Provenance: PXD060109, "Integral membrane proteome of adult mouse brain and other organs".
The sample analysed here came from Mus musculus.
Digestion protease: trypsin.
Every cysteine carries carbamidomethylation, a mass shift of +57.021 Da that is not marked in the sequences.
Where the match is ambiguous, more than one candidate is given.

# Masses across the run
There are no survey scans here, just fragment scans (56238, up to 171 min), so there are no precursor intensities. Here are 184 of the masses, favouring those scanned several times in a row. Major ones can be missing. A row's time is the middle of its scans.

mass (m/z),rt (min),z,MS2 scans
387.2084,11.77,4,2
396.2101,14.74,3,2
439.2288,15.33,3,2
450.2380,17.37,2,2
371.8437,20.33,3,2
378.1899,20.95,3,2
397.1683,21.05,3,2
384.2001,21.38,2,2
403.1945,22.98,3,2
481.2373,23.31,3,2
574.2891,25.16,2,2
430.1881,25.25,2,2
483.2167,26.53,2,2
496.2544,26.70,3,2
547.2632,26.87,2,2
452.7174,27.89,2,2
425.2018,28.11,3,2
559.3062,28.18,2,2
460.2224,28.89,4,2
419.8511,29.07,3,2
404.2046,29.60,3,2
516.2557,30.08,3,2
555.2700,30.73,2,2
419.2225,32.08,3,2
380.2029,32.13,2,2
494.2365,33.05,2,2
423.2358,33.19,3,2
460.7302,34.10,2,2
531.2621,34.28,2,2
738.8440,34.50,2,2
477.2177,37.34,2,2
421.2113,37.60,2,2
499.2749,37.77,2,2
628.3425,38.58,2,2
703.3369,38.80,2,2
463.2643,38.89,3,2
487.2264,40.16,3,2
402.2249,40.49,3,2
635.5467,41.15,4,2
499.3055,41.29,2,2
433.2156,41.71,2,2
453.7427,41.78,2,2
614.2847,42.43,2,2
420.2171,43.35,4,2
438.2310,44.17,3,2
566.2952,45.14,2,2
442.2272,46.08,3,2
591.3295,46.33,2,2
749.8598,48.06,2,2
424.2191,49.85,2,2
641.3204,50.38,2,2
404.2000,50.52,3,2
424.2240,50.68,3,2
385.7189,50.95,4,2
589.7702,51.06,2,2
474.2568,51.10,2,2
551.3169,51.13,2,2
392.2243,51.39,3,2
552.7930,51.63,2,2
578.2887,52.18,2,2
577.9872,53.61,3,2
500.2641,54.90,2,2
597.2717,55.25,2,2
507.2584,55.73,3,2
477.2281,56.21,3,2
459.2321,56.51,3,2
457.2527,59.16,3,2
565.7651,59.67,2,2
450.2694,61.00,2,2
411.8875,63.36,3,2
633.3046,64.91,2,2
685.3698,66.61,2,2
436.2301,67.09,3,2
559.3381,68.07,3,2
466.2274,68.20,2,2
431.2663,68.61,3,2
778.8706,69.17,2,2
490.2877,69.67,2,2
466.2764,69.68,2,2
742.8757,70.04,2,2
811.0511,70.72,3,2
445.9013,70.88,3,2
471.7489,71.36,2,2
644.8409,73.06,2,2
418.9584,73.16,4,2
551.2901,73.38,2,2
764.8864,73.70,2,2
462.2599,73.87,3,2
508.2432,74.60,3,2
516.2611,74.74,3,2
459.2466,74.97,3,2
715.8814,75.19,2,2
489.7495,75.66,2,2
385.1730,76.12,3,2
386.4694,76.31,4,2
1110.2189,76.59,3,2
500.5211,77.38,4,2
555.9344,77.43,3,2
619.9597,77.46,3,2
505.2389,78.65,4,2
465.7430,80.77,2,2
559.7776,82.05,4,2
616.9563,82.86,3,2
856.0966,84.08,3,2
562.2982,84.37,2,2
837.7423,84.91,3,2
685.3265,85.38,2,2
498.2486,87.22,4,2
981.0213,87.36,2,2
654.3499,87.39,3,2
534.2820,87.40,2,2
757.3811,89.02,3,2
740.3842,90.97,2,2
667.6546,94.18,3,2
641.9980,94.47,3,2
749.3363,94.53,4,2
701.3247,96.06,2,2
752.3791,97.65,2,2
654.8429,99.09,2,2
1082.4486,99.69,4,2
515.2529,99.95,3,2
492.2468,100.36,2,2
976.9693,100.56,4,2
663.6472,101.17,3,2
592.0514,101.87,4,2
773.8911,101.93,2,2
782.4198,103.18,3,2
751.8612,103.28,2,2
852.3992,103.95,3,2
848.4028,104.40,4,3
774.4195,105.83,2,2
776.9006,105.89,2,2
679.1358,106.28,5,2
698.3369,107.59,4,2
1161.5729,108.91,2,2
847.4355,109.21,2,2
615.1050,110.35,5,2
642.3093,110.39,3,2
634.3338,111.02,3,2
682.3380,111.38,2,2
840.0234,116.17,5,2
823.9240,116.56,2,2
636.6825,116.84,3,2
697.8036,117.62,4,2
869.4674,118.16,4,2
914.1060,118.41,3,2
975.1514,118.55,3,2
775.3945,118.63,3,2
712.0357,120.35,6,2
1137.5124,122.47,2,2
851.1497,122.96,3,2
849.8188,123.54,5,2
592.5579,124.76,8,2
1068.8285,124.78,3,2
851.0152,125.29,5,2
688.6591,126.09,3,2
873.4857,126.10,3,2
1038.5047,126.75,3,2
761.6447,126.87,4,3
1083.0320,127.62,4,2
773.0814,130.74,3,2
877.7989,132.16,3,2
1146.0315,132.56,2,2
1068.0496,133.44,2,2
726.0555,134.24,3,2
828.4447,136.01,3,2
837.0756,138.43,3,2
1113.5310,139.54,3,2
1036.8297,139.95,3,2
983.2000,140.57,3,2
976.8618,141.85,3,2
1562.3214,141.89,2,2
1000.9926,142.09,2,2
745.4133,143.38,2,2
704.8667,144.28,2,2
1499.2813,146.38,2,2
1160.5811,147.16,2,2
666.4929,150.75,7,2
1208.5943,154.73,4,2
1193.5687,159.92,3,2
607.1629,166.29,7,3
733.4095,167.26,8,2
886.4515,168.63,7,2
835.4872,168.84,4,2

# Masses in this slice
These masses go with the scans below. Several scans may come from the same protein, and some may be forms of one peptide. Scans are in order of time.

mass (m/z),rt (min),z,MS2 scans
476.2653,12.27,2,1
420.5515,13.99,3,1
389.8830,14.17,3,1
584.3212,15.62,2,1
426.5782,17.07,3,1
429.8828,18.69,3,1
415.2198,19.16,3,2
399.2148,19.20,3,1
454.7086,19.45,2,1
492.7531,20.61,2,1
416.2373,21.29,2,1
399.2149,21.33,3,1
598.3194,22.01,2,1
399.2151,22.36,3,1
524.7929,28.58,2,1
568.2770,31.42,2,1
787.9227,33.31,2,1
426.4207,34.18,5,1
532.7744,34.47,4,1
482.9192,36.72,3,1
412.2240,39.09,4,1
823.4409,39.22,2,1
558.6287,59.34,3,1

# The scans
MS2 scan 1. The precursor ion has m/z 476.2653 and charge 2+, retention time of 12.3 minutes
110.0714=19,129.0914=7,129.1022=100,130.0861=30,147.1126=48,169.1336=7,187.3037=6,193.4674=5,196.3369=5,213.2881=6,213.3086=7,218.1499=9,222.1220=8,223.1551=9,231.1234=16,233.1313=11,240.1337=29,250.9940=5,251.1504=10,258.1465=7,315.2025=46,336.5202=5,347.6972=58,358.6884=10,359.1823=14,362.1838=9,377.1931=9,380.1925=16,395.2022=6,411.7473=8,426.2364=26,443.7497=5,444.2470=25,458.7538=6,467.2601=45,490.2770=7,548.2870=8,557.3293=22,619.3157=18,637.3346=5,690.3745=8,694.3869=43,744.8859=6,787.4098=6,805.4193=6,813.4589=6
Best match: EKHIEPAK, confident, 99%
From: Triadin (Trdn, E9Q9K5)
Fragment matches:
ion	m/z
imm. H	110.0714
y1-H2O	129.1022
y1-NH3	130.0861
y1	147.1126
y2	218.1499
internal HI-CO	223.1551
b2-H2O	240.1337
internal HI	251.1504
b2	258.1465
y3	315.2025
y6²⁺	347.6972
b6-H2O²⁺	358.6884
b6-NH3²⁺	359.1823
internal HIE-H2O	362.1838
b3-H2O	377.1931
internal HIE	380.1925
b3	395.2022
y7²⁺	411.7473
y4-H2O	426.2364
y4	444.2470
parent-H2O²⁺	467.2601
b4-H2O	490.2770
y5	557.3293
b5-H2O	619.3157
b5	637.3346
y6	694.3869
b7-H2O	787.4098
b7	805.4193

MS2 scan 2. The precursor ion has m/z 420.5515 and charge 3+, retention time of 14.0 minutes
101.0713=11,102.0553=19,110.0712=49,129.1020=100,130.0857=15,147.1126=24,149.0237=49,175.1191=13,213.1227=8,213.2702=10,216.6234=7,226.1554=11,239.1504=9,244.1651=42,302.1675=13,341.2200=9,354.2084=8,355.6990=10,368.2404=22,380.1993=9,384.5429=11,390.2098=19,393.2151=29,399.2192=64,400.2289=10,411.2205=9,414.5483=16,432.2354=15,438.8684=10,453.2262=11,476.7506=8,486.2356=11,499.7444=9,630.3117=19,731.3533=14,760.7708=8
Best match: M[+15.9949]RKPTEEQPK, confident, 99%
From: Triadin (Trdn, E9Q9K5)
Fragment matches:
ion	m/z
imm. Q	101.0713
imm. E	102.0553
y1-H2O	129.1020
y1-NH3	130.0857
y1	147.1126
b3²⁺	216.6234
y2-H2O	226.1554
y2	244.1651
b3-CH4SO	368.2404
b6²⁺	380.1993
parent-CH4SO³⁺	399.2192
parent-H2O³⁺	414.5483
b3	432.2354
b8-H2O²⁺	499.7444
y5	630.3117
y6	731.3533

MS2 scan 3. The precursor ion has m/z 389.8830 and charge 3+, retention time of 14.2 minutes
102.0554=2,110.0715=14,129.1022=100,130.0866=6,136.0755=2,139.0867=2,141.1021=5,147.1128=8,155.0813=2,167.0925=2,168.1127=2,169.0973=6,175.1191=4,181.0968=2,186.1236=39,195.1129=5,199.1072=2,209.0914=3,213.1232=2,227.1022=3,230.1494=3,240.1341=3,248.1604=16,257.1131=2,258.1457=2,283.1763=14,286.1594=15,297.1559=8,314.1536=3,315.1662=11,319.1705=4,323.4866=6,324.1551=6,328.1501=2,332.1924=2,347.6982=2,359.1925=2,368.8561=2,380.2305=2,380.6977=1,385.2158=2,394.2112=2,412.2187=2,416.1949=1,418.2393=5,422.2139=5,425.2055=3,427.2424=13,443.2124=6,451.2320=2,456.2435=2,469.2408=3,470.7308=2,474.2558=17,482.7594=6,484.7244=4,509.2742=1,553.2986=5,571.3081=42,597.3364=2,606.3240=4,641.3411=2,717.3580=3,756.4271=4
Best match: GKEPGKPPETK, confident, 99%
From: Triadin (Trdn, E9Q9K5)
Fragment matches:
ion	m/z
imm. E	102.0554
y1-H2O	129.1022
y1-NH3	130.0866
y1	147.1128
internal PG	155.0813
b2-H2O	168.1127
b2-NH3	169.0973
b2	186.1236
internal PP	195.1129
internal EP-CO	199.1072
internal EP-H2O	209.0914
internal EP	227.1022
y2-H2O	230.1494
internal KE-H2O	240.1341
y2	248.1604
internal KE	258.1457
internal PGK	283.1763
y5²⁺	286.1594
b3-H2O	297.1559
b3	315.1662
internal PPE	324.1551
internal PET	328.1501
b7²⁺	347.6982
y3-H2O	359.1925
internal PGKP	380.2305
b4-H2O	394.2112
b4	412.2187
y8-H2O²⁺	418.2393
internal PPET	425.2055
y8²⁺	427.2424
b5-H2O	451.2320
y4-H2O	456.2435
b5	469.2408
y4	474.2558
y9-H2O²⁺	482.7594
y5-H2O	553.2986
y5	571.3081
b6	597.3364
internal PGKPPE	606.3240
y7	756.4271

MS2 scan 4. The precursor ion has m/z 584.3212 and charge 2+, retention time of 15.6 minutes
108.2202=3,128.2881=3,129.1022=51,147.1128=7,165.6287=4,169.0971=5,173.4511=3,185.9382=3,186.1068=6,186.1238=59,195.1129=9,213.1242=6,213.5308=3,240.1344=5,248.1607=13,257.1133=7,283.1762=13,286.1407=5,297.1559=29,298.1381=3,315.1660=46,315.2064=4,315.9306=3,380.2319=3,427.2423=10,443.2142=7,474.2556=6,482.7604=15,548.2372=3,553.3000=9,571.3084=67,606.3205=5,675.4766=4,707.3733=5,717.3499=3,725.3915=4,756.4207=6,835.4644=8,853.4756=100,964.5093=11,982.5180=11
The same neutral mass as scan 3, in a different charge state. Shared peaks include that scan's b2, b3, y1, y2, y4, y5, y7 and y8²⁺.
Best match: GKEPGKPPETK, confident, 99%
From: Triadin (Trdn, E9Q9K5)
Fragment matches:
ion	m/z
y1-H2O	129.1022
y1	147.1128
b2-NH3	169.0971
b2	186.1238
internal PP	195.1129
y2	248.1607
internal PGK	283.1762
b3-H2O	297.1559
b3-NH3	298.1381
b3	315.1660
internal PGKP	380.2319
y8²⁺	427.2423
y4	474.2556
y9-H2O²⁺	482.7604
y5-H2O	553.3000
y5	571.3084
internal PGKPPE	606.3205
y7	756.4207
y8-H2O	835.4644
y8	853.4756
y9-H2O	964.5093
y9	982.5180

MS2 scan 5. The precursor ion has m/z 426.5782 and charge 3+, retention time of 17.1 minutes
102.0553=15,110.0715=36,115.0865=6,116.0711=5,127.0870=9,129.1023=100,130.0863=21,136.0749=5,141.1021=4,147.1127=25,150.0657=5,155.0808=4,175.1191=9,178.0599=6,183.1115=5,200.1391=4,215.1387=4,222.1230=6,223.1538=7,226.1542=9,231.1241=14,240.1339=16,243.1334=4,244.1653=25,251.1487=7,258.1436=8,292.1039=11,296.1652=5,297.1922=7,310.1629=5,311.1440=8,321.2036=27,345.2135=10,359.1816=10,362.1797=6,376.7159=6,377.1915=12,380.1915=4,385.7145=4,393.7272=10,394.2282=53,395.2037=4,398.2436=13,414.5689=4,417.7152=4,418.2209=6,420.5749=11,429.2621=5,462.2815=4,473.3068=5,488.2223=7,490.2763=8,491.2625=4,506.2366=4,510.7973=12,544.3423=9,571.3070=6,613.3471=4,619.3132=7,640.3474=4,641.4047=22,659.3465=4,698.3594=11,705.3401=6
Against scan 1, this peptide measures about 326.20 Da heavier. Shared peaks include scan 1's b2, b3 and y1. Shifted by that mass, divided by the ion's charge: scan 1's y2 to 544.3423 (y5 here), y3 to 641.4047 (y6 here), y6²⁺ to 510.7973 (y9²⁺ here).
Best match: EKHIEPAKTPK, confident, 99%
From: Triadin (Trdn, E9Q9K5)
Fragment matches:
ion	m/z
a1	102.0553
imm. H	110.0715
y1-H2O	129.1023
y1-NH3	130.0863
y1	147.1127
internal AK	200.1391
internal IE-CO	215.1387
internal HI-CO	223.1538
y2-H2O	226.1542
b2-H2O	240.1339
internal IE	243.1334
y2	244.1653
internal HI	251.1487
b2	258.1436
internal PAK	297.1922
b5-H2O²⁺	310.1629
y6²⁺	321.2036
y3	345.2135
b6-NH3²⁺	359.1816
internal HIE-H2O	362.1797
y7-H2O²⁺	376.7159
b3-H2O	377.1915
internal HIE	380.1915
b3	395.2037
parent-H2O³⁺	420.5749
y4	473.3068
b4-H2O	490.2763
b4-NH3	491.2625
y9²⁺	510.7973
y5	544.3423
b5-H2O	619.3132
y6	641.4047

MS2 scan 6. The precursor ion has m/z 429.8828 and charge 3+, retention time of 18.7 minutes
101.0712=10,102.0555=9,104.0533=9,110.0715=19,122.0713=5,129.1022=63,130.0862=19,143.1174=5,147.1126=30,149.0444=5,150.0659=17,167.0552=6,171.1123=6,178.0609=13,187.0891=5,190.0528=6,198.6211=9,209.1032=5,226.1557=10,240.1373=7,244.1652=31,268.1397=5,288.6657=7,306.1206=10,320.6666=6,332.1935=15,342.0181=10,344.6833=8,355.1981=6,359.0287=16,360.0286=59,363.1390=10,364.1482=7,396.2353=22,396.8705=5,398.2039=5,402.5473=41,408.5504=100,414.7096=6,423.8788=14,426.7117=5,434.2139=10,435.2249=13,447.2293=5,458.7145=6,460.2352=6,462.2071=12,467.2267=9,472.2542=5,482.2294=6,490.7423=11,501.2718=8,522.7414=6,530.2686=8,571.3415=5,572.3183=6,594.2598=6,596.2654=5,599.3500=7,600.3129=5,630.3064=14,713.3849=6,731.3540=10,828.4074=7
Against scan 2, the neutral mass is about 27.99 Da heavier. The peaks in common include scan 2's y1, y2, y5 and y6. Shifted by that mass: that scan's b3 to 460.2352.
Best match: [+27.9949]-M[+15.9949]RKPTEEQPK, leaning, 70%; or M[+15.9949]RK[+27.9949]PTEEQPK, doubtful, 5%; or other, doubtful, 25%
The peaks do not settle the modification site.
From: Triadin (Trdn, E9Q9K5), if the peptide is right
Fragment matches under the best match:
ion	m/z
imm. Q	101.0712
imm. E	102.0555
imm. M	104.0533
y1-H2O	129.1022
y1-NH3	130.0862
y1	147.1126
y2-H2O	226.1557
y2	244.1652
b2-CH4SO	268.1397
b5-H2O²⁺	320.6666
y3-NH3	355.1981
b3-CH4SO	396.2353
parent-CH4SO³⁺	408.5504
y7²⁺	414.7096
parent-H2O³⁺	423.8788
b7²⁺	458.7145
b3	460.2352
y4	501.2718
b8²⁺	522.7414
y5	630.3064
y6	731.3540
y7	828.4074

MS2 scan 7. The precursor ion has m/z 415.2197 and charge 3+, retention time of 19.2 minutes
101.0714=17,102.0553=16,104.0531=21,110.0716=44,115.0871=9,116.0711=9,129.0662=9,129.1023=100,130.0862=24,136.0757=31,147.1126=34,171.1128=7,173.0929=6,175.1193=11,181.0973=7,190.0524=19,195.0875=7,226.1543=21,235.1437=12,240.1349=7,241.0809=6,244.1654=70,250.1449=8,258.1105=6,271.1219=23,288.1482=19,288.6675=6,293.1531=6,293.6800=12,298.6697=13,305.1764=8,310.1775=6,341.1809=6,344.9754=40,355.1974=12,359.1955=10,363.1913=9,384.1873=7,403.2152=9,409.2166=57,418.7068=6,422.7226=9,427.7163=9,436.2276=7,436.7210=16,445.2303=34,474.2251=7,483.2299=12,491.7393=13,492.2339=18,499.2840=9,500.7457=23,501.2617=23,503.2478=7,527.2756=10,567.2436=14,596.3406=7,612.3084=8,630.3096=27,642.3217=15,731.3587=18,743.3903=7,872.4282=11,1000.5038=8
Against scan 2, this peptide measures about 16.00 Da lighter. The peaks in common include that scan's y1, y2, y5 and y6.
Best match: MRKPTEEQPK, confident, 99%
From: Triadin (Trdn, E9Q9K5)
Fragment matches:
ion	m/z
imm. Q	101.0714
imm. E	102.0553
imm. M	104.0531
y1-H2O	129.1023
y1-NH3	130.0862
y1	147.1126
y2-H2O	226.1543
y2	244.1654
internal EQ	258.1105
b2-NH3	271.1219
b2	288.1482
b5-H2O²⁺	298.6697
y3-NH3	355.1974
b6-H2O²⁺	363.1913
parent-H2O³⁺	409.2166
b7-H2O²⁺	427.7163
b7²⁺	436.7210
b8-H2O²⁺	491.7393
b8-NH3²⁺	492.2339
b8²⁺	500.7457
y4	501.2617
b5-H2O	596.3406
y5-H2O	612.3084
y5	630.3096
y6	731.3587
b6	743.3903
b7	872.4282
b8	1000.5038

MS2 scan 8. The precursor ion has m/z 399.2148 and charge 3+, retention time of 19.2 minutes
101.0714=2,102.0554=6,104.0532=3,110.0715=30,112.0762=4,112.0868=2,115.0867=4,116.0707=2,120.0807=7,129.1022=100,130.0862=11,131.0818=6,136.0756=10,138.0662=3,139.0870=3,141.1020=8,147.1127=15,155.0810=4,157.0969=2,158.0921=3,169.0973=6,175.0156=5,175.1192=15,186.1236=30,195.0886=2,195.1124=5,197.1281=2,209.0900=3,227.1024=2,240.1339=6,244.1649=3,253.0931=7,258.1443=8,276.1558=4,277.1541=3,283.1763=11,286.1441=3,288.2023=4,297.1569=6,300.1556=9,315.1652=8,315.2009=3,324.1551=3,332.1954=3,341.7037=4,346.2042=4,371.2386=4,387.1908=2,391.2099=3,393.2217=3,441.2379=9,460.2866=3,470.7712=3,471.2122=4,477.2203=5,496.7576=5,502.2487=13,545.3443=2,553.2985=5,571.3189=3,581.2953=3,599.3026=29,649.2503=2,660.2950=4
Compared with scan 4, this peptide measures about 27.99 Da heavier. The peaks in common include that scan's b2, b3 and y1. Moved by the same mass, divided by the ion's charge: that scan's y2 to 276.1558, y4 to 502.2487, y5 to 599.3026, y8²⁺ to 441.2379.
Best match: GKEPGKPPET[+27.9949]K, fairly confident, 90%
From: Triadin (Trdn, E9Q9K5)
Fragment matches:
ion	m/z
imm. E	102.0554
y1-H2O	129.1022
y1-NH3	130.0862
y1	147.1127
b2-NH3	169.0973
b2	186.1236
y2-H2O	258.1443
y2	276.1558
internal PGK	283.1763
b3-H2O	297.1569
y5²⁺	300.1556
b3	315.1652
internal PPE	324.1551
y3-H2O	387.1908
y8²⁺	441.2379
y9-H2O²⁺	496.7576
y4	502.2487
y5-H2O	581.2953
y5	599.3026

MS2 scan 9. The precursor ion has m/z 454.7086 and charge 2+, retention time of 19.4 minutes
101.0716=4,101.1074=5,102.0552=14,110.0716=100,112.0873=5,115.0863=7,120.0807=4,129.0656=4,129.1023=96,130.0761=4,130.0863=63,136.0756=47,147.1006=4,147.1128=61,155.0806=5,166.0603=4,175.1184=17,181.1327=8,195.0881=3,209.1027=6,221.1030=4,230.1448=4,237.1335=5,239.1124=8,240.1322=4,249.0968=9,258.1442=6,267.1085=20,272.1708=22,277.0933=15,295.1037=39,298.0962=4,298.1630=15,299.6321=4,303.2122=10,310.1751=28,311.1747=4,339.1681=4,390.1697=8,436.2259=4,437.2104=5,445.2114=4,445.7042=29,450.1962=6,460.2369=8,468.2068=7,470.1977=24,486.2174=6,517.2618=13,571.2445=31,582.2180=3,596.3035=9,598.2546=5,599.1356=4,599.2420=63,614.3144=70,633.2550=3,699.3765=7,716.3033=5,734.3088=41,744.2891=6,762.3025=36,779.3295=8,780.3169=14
Best match: [+27.9949]-EHPGPSEK, doubtful, 25%; or other, leaning, 75%
From: Triadin (Trdn, E9Q9K5), if the peptide is right
Fragment matches:
ion	m/z
imm. K	101.1074
imm. E	102.0552
imm. H	110.0716
y1-H2O	129.1023
y1-NH3	130.0863
y1	147.1128
internal PG	155.0806
y2-H2O	258.1442
a2	267.1085
b2-H2O	277.0933
b2	295.1037
internal PGPS	339.1681
parent-H2O²⁺	445.7042
y4	460.2369
internal PGPSE	468.2068
y5	517.2618
y6-H2O	596.3035
y6	614.3144
a7	734.3088
b7-H2O	744.2891
b7	762.3025

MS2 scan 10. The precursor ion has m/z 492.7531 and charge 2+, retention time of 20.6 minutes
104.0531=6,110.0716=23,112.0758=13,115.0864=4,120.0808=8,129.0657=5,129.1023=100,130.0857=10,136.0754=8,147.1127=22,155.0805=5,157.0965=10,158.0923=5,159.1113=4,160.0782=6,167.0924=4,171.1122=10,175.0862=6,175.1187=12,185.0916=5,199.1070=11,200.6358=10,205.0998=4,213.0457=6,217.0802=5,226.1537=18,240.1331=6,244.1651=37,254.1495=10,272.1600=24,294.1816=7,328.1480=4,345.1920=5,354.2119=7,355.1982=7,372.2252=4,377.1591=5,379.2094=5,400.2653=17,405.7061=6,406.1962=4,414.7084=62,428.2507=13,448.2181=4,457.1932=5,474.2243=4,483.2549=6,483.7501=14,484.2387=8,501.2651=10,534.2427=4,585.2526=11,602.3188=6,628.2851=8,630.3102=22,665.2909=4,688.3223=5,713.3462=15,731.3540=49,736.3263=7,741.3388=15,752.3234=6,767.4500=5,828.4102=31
Compared with scan 7, this peptide measures about 259.15 Da lighter. Recurring here: that scan's y1, y2, y4, y5 and y6. Moved by the same mass: that scan's b6 to 484.2387 (b4 here).
Best match: [+27.9949]-KPTEEQPK, tentative, 60%; or K[+27.9949]PTEEQPK, doubtful, 30%
The peaks do not settle the modification site.
From: Triadin (Trdn, E9Q9K5)
Fragment matches under the best match:
ion	m/z
a1	129.1023
y1-NH3	130.0857
y1	147.1127
b1	157.0965
internal PT-CO	171.1122
internal PT	199.1070
a2	226.1537
y2	244.1651
b2	254.1495
internal PTE	328.1480
y3-H2O	354.2119
b3	355.1982
y3	372.2252
y7-H2O²⁺	405.7061
y7-NH3²⁺	406.1962
y7²⁺	414.7084
internal PTEE	457.1932
y4-H2O	483.2549
parent-H2O²⁺	483.7501
b4	484.2387
y4	501.2651
internal PTEEQ	585.2526
y5	630.3102
y6-H2O	713.3462
y6	731.3540
b6	741.3388
y7	828.4102

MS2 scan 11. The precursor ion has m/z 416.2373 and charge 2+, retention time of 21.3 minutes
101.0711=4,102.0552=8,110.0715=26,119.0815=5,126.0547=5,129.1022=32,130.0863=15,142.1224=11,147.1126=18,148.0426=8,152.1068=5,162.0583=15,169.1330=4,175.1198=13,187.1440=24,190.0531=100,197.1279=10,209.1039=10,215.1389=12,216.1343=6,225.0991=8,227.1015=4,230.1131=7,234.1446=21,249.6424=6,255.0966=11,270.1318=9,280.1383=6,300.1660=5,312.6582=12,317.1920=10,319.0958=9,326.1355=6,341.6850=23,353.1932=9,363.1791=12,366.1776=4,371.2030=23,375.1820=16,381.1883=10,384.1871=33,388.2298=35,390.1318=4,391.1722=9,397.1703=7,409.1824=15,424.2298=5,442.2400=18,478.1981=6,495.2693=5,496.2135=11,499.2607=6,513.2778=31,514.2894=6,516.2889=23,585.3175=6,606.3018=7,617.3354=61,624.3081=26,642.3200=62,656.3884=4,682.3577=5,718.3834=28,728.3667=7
Best match: LTTQAAAR, confident, 99%
From: Triadin (Trdn, E9Q9K5)
Fragment matches:
ion	m/z
imm. Q	101.0711
y1	175.1198
a2	187.1440
b2-H2O	197.1279
b2	215.1389
y3-NH3	300.1660
y3	317.1920
y4-NH3	371.2030
y4	388.2298
y5-NH3	499.2607
y5	516.2889
y6	617.3354
y7	718.3834

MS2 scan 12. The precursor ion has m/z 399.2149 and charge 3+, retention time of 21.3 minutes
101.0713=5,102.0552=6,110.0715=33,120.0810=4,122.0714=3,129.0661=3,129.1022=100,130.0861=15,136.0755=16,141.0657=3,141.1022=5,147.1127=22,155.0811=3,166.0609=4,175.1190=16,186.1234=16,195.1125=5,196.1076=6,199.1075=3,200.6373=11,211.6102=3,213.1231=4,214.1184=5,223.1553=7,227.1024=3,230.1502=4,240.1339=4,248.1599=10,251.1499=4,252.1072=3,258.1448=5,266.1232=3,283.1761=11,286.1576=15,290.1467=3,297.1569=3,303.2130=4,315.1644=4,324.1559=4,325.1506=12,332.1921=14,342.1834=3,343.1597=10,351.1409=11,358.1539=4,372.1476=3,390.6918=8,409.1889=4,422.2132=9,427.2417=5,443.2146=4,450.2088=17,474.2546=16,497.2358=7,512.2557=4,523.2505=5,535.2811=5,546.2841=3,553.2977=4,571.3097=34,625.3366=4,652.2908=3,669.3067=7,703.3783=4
Relative to scan 4, the neutral mass is about 28.00 Da heavier. Shared peaks include scan 4's y1, y2, y4, y5 and y8²⁺. Shifted by that mass: that scan's b2 to 214.1184, b3 to 343.1597.
Best match: [+27.9949]-GKEPGKPPETK, leaning, 80%; or other, doubtful, 20%
From: Triadin (Trdn, E9Q9K5), if the peptide is right
Fragment matches:
ion	m/z
imm. E	102.0552
y1-H2O	129.1022
y1-NH3	130.0861
y1	147.1127
a2	186.1234
b2-H2O	196.1076
b2	214.1184
y2-H2O	230.1502
y2	248.1599
internal PGK	283.1761
y5²⁺	286.1576
a3	315.1644
internal PPE	324.1559
b3-H2O	325.1506
b3	343.1597
y8²⁺	427.2417
y4	474.2546
b5	497.2358
y5-H2O	553.2977
y5	571.3097

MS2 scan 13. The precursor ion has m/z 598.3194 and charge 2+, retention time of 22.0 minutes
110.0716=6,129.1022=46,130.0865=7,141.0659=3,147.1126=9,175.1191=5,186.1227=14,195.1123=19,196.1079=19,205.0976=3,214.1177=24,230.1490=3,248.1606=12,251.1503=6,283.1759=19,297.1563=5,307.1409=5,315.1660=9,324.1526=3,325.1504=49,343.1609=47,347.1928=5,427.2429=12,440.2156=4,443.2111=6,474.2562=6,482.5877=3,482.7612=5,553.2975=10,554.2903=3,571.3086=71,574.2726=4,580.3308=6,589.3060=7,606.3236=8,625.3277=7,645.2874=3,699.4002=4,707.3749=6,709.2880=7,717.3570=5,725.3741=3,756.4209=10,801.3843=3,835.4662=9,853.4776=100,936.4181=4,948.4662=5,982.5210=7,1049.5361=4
Against scan 4, the neutral mass is about 28.00 Da heavier. Shared peaks include scan 4's y1, y2, y4, y5, y7, y8, y8²⁺ and y9. Shifted by that mass: scan 4's b2 to 214.1177, b3 to 343.1609.
Best match: [+27.9949]-GKEPGKPPETK, fairly confident, 85%; or other, doubtful, 15%
From: Triadin (Trdn, E9Q9K5)
Fragment matches:
ion	m/z
y1-H2O	129.1022
y1-NH3	130.0865
y1	147.1126
a2	186.1227
internal PP	195.1123
b2-H2O	196.1079
b2	214.1177
y2-H2O	230.1490
y2	248.1606
internal PGK	283.1759
a3	315.1660
internal PPE	324.1526
b3-H2O	325.1504
b3	343.1609
y8²⁺	427.2429
b4	440.2156
y4	474.2562
y9-H2O²⁺	482.7612
y5-H2O	553.2975
y5	571.3086
internal PGKPPE	606.3236
b6	625.3277
y6	699.4002
y7	756.4209
y8-H2O	835.4662
y8	853.4776
y9	982.5210

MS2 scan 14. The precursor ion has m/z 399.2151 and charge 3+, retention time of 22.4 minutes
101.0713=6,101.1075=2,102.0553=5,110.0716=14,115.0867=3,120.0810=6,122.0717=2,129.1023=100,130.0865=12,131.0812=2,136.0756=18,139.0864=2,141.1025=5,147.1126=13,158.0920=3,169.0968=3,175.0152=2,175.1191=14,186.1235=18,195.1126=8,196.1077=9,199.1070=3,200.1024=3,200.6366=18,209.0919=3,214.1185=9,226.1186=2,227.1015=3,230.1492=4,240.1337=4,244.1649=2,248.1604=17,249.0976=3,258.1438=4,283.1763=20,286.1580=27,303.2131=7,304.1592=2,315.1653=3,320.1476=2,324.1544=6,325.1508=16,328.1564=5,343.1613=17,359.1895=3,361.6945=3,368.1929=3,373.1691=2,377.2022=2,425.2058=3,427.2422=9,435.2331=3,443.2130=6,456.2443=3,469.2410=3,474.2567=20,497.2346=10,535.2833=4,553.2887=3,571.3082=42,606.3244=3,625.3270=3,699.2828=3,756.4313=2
The same neutral mass as scan 13, in a different charge state and at about the same time. Recurring here: scan 13's b3, b6, y1, y2, y4, y5, y7 and y8²⁺.
Best match: [+27.9949]-GKEPGKPPETK, fairly confident, 85%; or other, doubtful, 15%
From: Triadin (Trdn, E9Q9K5)
Fragment matches:
ion	m/z
imm. K	101.1075
imm. E	102.0553
y1-H2O	129.1023
y1-NH3	130.0865
y1	147.1126
a2	186.1235
internal PP	195.1126
b2-H2O	196.1077
internal EP-CO	199.1070
internal EP-H2O	209.0919
b2	214.1185
internal EP	227.1015
y2-H2O	230.1492
internal KE-H2O	240.1337
y2	248.1604
internal KE	258.1438
internal PGK	283.1763
y5²⁺	286.1580
a3	315.1653
internal PPE	324.1544
b3-H2O	325.1508
b3	343.1613
y3-H2O	359.1895
b7²⁺	361.6945
y3	377.2022
internal PPET	425.2058
y8²⁺	427.2422
y4-H2O	456.2443
a5	469.2410
y4	474.2567
b5	497.2346
y5	571.3082
internal PGKPPE	606.3244
b6	625.3270
y7	756.4313

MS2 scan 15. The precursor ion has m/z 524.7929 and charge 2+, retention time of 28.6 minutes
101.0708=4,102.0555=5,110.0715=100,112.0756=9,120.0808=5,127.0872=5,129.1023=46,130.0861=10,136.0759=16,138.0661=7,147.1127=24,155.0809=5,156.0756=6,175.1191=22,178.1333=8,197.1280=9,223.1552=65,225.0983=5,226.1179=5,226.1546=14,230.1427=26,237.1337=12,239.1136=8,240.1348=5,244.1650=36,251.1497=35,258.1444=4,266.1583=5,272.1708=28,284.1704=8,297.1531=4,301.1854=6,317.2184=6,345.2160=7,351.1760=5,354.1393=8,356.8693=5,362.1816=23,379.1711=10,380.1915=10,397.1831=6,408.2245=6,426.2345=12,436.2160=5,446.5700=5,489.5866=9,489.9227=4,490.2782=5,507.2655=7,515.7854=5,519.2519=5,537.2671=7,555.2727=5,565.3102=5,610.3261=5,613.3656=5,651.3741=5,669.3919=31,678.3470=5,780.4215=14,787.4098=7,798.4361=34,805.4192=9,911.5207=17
Relative to scan 5, this peptide measures about 229.14 Da lighter. Recurring here: that scan's y1, y2 and y3.
Best match: HIEPAK[+27.9949]TPK, leaning, 80%; or HIEPAKT[+27.9949]PK, doubtful, 10%
The peaks do not settle the modification site.
From: Triadin (Trdn, E9Q9K5)
Fragment matches under the best match:
ion	m/z
imm. E	102.0555
imm. H	110.0715
y1-H2O	129.1023
y1-NH3	130.0861
y1	147.1127
a2	223.1552
y2-H2O	226.1546
internal K[+27.9949]T-H2O	240.1348
y2	244.1650
b2	251.1497
internal K[+27.9949]T	258.1444
y3	345.2160
b3-H2O	362.1816
b3	380.1915
internal PAK[+27.9949]T	426.2345
parent-H2O²⁺	515.7854
y6	669.3919
y7-H2O	780.4215
b7-H2O	787.4098
y7	798.4361
b7	805.4192
y8	911.5207

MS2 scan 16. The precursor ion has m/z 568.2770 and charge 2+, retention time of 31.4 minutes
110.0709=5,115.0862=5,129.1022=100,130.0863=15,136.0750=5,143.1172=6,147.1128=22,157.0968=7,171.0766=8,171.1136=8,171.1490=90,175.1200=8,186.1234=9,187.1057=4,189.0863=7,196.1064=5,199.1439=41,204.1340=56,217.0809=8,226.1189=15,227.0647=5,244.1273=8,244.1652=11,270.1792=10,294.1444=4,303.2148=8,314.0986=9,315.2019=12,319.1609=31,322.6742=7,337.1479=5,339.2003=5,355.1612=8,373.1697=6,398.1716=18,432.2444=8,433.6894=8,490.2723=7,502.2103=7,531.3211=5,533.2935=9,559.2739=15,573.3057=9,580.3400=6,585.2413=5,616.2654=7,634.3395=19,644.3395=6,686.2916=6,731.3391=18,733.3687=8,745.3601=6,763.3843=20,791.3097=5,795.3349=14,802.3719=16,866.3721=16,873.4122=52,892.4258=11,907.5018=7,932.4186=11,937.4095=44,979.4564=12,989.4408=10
Best match: [+27.9949]-KSEETTIDGK, fairly confident, 90%
From: Triadin (Trdn, E9Q9K5)
Fragment matches:
ion	m/z
a1	129.1022
y1-NH3	130.0863
y1	147.1128
b1	157.0968
y2-H2O	186.1234
y2-NH3	187.1057
internal SE-CO	189.0863
y2	204.1340
internal SE	217.0809
b2-H2O	226.1189
b2	244.1273
y3	319.1609
b3-H2O	355.1612
b3	373.1697
y4	432.2444
b4	502.2103
y5	533.2935
parent-H2O²⁺	559.2739
y6	634.3395
b6-H2O	686.2916
y7	763.3843
y8	892.4258
b8	932.4186
y9	979.4564
b9	989.4408

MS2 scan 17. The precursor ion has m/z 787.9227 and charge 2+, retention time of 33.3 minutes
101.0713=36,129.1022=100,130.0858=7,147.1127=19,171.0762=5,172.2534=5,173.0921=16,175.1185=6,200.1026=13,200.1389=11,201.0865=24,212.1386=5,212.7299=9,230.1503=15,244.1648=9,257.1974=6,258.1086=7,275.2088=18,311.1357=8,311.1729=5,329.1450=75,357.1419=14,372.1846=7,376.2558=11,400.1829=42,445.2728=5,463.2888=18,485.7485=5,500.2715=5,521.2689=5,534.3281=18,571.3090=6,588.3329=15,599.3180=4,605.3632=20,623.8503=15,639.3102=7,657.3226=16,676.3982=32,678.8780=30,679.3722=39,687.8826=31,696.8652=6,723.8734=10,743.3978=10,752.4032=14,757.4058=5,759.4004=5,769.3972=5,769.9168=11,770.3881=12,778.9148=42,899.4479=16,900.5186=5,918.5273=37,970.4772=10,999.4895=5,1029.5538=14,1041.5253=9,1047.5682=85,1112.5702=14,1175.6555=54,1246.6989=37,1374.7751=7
Best match: AEQAKEEIAAASTKK, confident, 99%
From: Triadin (Trdn, E9Q9K5)
Fragment matches:
ion	m/z
imm. Q	101.0713
y1-H2O	129.1022
y1-NH3	130.0858
y1	147.1127
a2	173.0921
internal QA	200.1026
internal AK	200.1389
b2	201.0865
internal TK-H2O	212.1386
internal TK	230.1503
y2-H2O	257.1974
internal EQ	258.1086
y2	275.2088
b3-H2O	311.1357
b3	329.1450
y3	376.2558
b4	400.1829
y4-H2O	445.2728
y4	463.2888
b9²⁺	485.7485
internal KEEI	500.2715
b10²⁺	521.2689
y5	534.3281
y11²⁺	588.3329
y6	605.3632
y12²⁺	623.8503
b6-H2O	639.3102
b6	657.3226
y7	676.3982
y13-H2O²⁺	678.8780
y13-NH3²⁺	679.3722
y13²⁺	687.8826
y14-H2O²⁺	743.3978
y14²⁺	752.4032
parent-H2O²⁺	778.9148
b8	899.4479
y9-H2O	900.5186
y9	918.5273
b9	970.4772
y10-H2O	1029.5538
b10	1041.5253
y10	1047.5682
b11	1112.5702
y11	1175.6555
y12	1246.6989
y13	1374.7751

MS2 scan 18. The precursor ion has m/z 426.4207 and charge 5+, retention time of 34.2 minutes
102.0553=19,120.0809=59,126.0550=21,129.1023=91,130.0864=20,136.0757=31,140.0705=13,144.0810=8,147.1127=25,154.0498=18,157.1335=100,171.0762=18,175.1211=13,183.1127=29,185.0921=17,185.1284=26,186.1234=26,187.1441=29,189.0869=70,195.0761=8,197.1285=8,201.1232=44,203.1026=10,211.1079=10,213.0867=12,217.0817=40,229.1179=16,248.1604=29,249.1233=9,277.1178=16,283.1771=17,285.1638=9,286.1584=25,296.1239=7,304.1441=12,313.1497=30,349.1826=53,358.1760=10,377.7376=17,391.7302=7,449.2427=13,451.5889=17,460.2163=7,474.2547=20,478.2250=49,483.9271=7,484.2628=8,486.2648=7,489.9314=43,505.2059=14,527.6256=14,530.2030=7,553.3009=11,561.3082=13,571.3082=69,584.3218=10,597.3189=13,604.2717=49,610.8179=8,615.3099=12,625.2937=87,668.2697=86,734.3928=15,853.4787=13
Compared with scan 4, this peptide measures about 960.44 Da heavier. Shared peaks include that scan's y1, y2, y4, y5 and y8.
Best match: SEETTIDGKGKEPGKPPETK, confident, 99%
From: Triadin (Trdn, E9Q9K5)
Fragment matches:
ion	m/z
imm. E	102.0553
y1-H2O	129.1023
y1-NH3	130.0864
y1	147.1127
a2	189.0869
b2	217.0817
y4-NH3²⁺	229.1179
y2	248.1604
internal PGK	283.1771
y8³⁺	285.1638
y5²⁺	286.1584
y13³⁺	451.5889
y4	474.2547
y14³⁺	489.9314
y15³⁺	527.6256
y5-H2O	553.3009
y16³⁺	561.3082
y5	571.3082
y11²⁺	584.3218
y14²⁺	734.3928
y8	853.4787

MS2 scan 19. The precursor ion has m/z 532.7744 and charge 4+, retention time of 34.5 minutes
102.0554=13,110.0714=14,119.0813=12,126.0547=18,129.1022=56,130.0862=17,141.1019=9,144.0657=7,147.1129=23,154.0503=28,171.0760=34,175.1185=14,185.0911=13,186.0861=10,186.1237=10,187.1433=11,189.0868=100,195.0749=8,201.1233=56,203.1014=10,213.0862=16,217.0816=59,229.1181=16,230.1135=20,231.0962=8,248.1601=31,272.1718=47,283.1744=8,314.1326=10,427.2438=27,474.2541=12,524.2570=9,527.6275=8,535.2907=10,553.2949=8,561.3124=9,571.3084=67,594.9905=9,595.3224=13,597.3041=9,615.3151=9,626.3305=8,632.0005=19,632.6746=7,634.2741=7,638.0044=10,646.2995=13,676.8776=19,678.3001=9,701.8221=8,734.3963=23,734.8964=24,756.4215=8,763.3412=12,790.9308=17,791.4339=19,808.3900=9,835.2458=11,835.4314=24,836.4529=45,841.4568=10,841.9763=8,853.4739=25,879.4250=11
Same neutral mass as scan 18, at another charge and at about the same time. Shared peaks include scan 18's y1, y2, y4, y5, y8, y14²⁺, y15³⁺ and y16³⁺.
Best match: SEETTIDGKGKEPGKPPETK, confident, 99%
From: Triadin (Trdn, E9Q9K5)
Fragment matches:
ion	m/z
imm. E	102.0554
y1-H2O	129.1022
y1-NH3	130.0862
y1	147.1129
internal TT-H2O	185.0911
internal GK	186.1237
a2	189.0868
internal TT	203.1014
internal ET-H2O	213.0862
b2	217.0816
y4-NH3²⁺	229.1181
internal ET	231.0962
y2	248.1601
internal PGK	283.1744
y8²⁺	427.2438
y4	474.2541
y15³⁺	527.6275
y5-H2O	553.2949
y16³⁺	561.3124
y5	571.3084
y17³⁺	594.9905
y17³⁺ iso1	595.3224
y18³⁺	638.0044
y13²⁺	676.8776
y14²⁺	734.3963
y14²⁺ iso1	734.8964
y7	756.4215
y15²⁺	790.9308
y15²⁺ iso1	791.4339
y8-NH3	836.4529
y16²⁺	841.4568
y8	853.4739

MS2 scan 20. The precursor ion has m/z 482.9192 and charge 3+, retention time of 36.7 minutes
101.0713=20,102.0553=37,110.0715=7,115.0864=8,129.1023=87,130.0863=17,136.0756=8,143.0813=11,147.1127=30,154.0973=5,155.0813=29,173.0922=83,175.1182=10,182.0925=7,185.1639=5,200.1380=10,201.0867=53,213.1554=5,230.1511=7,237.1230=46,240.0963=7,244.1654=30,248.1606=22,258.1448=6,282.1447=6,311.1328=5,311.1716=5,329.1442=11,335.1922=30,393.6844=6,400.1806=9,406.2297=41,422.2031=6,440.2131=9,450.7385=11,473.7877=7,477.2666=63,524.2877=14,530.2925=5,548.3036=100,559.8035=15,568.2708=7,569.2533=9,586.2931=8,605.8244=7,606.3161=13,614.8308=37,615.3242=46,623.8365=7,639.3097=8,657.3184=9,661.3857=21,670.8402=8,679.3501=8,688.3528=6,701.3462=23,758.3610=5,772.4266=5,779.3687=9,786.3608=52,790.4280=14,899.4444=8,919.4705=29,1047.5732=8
Against scan 17, the neutral mass is about 128.10 Da lighter. Shared peaks include scan 17's b2, b3, b4, b6, b8 and y1. Moved by the same mass: that scan's y3 to 248.1606 (y2 here), y4 to 335.1922 (y3 here), y5 to 406.2297 (y4 here), y6 to 477.2666 (y5 here), y7 to 548.3036 (y6 here).
Best match: AEQAKEEIAAASTK, confident, 99%
From: Triadin (Trdn, E9Q9K5)
Fragment matches:
ion	m/z
imm. Q	101.0713
imm. E	102.0553
internal AA-CO	115.0864
y1-H2O	129.1023
y1-NH3	130.0863
internal AA	143.0813
y1	147.1127
a2	173.0922
internal AK	200.1380
b2	201.0867
y2-H2O	230.1511
y2	248.1606
internal KE	258.1448
b3-H2O	311.1328
b3	329.1442
y3	335.1922
b7²⁺	393.6844
b4	400.1806
y4	406.2297
y5	477.2666
y10²⁺	524.2877
y6-H2O	530.2925
y6	548.3036
y11²⁺	559.8035
y12-H2O²⁺	614.8308
y12-NH3²⁺	615.3242
y12²⁺	623.8365
b6-H2O	639.3097
b6	657.3184
y7	661.3857
y13-H2O²⁺	679.3501
y13²⁺	688.3528
y8-H2O	772.4266
b7	786.3608
y8	790.4280
b8	899.4444
y9	919.4705
y10	1047.5732

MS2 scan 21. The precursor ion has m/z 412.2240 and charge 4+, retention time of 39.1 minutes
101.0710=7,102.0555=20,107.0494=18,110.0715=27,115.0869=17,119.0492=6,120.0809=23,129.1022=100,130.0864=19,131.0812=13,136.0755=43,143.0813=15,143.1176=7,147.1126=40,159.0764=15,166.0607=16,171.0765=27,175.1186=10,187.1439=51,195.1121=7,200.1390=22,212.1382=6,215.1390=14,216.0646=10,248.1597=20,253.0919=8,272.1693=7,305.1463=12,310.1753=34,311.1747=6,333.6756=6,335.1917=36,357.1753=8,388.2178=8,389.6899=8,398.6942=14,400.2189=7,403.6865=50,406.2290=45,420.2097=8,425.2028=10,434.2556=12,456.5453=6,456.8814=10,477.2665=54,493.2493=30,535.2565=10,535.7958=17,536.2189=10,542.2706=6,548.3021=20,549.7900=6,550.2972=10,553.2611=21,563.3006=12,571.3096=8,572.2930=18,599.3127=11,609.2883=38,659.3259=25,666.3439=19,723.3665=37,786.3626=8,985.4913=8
Relative to scan 20, this peptide measures about 199.13 Da heavier. The peaks in common include scan 20's y1, y2, y3, y4, y5 and y6. Shifted by that mass, divided by the ion's charge: that scan's b2 to 400.2189 (b4 here), b4 to 599.3127 (b6 here), b7 to 985.4913 (b9 here), b7²⁺ to 493.2493 (b9²⁺ here).
Best match: AKAEQAKEEIAAASTK, confident, 99%
From: Triadin (Trdn, E9Q9K5)
Fragment matches:
ion	m/z
imm. Q	101.0710
imm. E	102.0555
y1-H2O	129.1022
y1-NH3	130.0864
y1	147.1126
b2	200.1390
y2	248.1597
y3	335.1917
y4-H2O	388.2178
b4	400.2189
y4	406.2290
y5	477.2665
b9²⁺	493.2493
y6	548.3021
b10²⁺	549.7900
b6	599.3127
b9	985.4913

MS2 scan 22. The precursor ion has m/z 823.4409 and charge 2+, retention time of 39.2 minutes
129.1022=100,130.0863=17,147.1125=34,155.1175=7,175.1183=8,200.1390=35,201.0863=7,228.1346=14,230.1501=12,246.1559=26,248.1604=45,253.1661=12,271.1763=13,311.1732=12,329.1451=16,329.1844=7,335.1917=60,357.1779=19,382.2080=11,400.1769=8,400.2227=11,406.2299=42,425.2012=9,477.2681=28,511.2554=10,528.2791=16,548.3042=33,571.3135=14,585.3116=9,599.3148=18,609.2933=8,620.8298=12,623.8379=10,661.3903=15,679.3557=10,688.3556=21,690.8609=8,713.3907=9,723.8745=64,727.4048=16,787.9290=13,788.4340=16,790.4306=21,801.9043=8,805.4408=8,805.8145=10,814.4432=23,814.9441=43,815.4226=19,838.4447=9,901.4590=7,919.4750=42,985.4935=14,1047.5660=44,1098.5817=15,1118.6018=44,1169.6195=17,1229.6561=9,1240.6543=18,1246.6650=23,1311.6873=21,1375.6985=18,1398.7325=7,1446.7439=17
The same neutral mass as scan 21, in a different charge state and at about the same time. The peaks in common include scan 21's b6, b9, y1, y2, y3, y4, y5 and y6.
Best match: AKAEQAKEEIAAASTK, confident, 99%
From: Triadin (Trdn, E9Q9K5)
Fragment matches:
ion	m/z
y1-H2O	129.1022
y1-NH3	130.0863
y1	147.1125
b2	200.1390
internal AE	201.0863
y2-H2O	230.1501
y2	248.1604
b3-H2O	253.1661
b3	271.1763
internal KAE-H2O	311.1732
internal AEQ	329.1451
internal KAE	329.1844
y3	335.1917
b4-H2O	382.2080
b4	400.2227
y4	406.2299
y5	477.2681
b5-NH3	511.2554
b5	528.2791
y6	548.3042
b11²⁺	585.3116
b6	599.3148
b12²⁺	620.8298
y12²⁺	623.8379
y7	661.3903
y13-H2O²⁺	679.3557
y13²⁺	688.3556
b14-H2O²⁺	690.8609
y14²⁺	723.8745
b7	727.4048
y15²⁺	787.9290
y15²⁺ iso1	788.4340
y8	790.4306
parent-H2O²⁺	814.4432
parent-H2O²⁺ iso1	814.9441
b8-H2O	838.4447
y9-H2O	901.4590
y9	919.4750
b9	985.4935
y10	1047.5660
b10	1098.5817
y11	1118.6018
b11	1169.6195
b12	1240.6543
y12	1246.6650
b13	1311.6873
y13	1375.6985
b14	1398.7325
y14	1446.7439

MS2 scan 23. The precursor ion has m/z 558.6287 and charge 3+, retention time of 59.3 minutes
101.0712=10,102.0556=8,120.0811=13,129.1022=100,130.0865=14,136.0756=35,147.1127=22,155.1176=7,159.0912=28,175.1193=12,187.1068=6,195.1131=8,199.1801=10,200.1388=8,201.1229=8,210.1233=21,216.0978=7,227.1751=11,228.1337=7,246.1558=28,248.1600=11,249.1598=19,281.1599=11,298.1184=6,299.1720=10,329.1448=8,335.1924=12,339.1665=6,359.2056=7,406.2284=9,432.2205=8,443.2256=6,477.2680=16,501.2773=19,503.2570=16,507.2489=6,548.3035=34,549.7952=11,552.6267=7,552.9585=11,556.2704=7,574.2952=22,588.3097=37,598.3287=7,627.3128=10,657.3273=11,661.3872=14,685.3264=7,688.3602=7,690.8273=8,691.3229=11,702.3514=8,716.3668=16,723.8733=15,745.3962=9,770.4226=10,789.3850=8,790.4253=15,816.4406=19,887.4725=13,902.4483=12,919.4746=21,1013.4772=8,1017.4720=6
Relative to scan 22, this peptide measures about 28.00 Da heavier. Recurring here: that scan's y4, y5, y6, y7, y8, y9, y13²⁺ and y14²⁺. Moved by the same mass: that scan's b2 to 228.1337, b3 to 299.1720, b5 to 556.2704, b6 to 627.3128, b9 to 1013.4772.
Best match: [+27.9949]-AKAEQAKEEIAAASTK, fairly confident, 85%; or other, doubtful, 15%
From: Triadin (Trdn, E9Q9K5)
Fragment matches:
ion	m/z
imm. Q	101.0712
imm. E	102.0556
y1-H2O	129.1022
y1-NH3	130.0865
y1	147.1127
a2	200.1388
b2-H2O	210.1233
b2	228.1337
y2	248.1600
b3-H2O	281.1599
b3	299.1720
internal AEQ	329.1448
y3	335.1924
y4	406.2284
y5	477.2680
b9²⁺	507.2489
y6	548.3035
parent-H2O³⁺	552.6267
parent-NH3³⁺	552.9585
b5	556.2704
b6	627.3128
y7	661.3872
y13²⁺	688.3602
y14²⁺	723.8733
y8	790.4253
y9-NH3	902.4483
y9	919.4746
b9	1013.4772

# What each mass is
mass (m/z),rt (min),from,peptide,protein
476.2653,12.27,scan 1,EKHIEPAK,Trdn
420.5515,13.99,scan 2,M[+15.9949]RKPTEEQPK,Trdn
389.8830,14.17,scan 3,GKEPGKPPETK,Trdn
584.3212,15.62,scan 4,GKEPGKPPETK,Trdn
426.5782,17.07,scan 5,EKHIEPAKTPK,Trdn
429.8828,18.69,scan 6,[+27.9949]-M[+15.9949]RKPTEEQPK (uncertain),"Trdn, if the peptide is right"
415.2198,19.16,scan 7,MRKPTEEQPK,Trdn
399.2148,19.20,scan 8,GKEPGKPPET[+27.9949]K,Trdn
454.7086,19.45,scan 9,[+27.9949]-EHPGPSEK (only a guess),"Trdn, if the peptide is right"
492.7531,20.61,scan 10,[+27.9949]-KPTEEQPK (site uncertain),Trdn
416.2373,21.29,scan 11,LTTQAAAR,Trdn
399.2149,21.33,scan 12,[+27.9949]-GKEPGKPPETK (uncertain),"Trdn, if the peptide is right"
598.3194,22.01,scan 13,[+27.9949]-GKEPGKPPETK,Trdn
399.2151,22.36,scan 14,[+27.9949]-GKEPGKPPETK,Trdn
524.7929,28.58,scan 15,HIEPAK[+27.9949]TPK (site uncertain),Trdn
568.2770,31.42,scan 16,[+27.9949]-KSEETTIDGK,Trdn
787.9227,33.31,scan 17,AEQAKEEIAAASTKK,Trdn
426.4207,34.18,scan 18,SEETTIDGKGKEPGKPPETK,Trdn
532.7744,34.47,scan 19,SEETTIDGKGKEPGKPPETK,Trdn
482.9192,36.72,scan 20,AEQAKEEIAAASTK,Trdn
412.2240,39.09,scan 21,AKAEQAKEEIAAASTK,Trdn
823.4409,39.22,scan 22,AKAEQAKEEIAAASTK,Trdn
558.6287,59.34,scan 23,[+27.9949]-AKAEQAKEEIAAASTK,Trdn

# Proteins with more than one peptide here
- Scans 1, 2, 3, 4, 5, 7, 8, 10, 11, 13, 14, 15, 16, 17, 18, 19, 20, 21, 22 and 23: 12 peptides of Triadin (Trdn, E9Q9K5). These scans cover residues 334-354, 360-367, 378-387, 395-405 and 418-434 of its 693 residues. Scans 6, 9 and 12 may belong here too.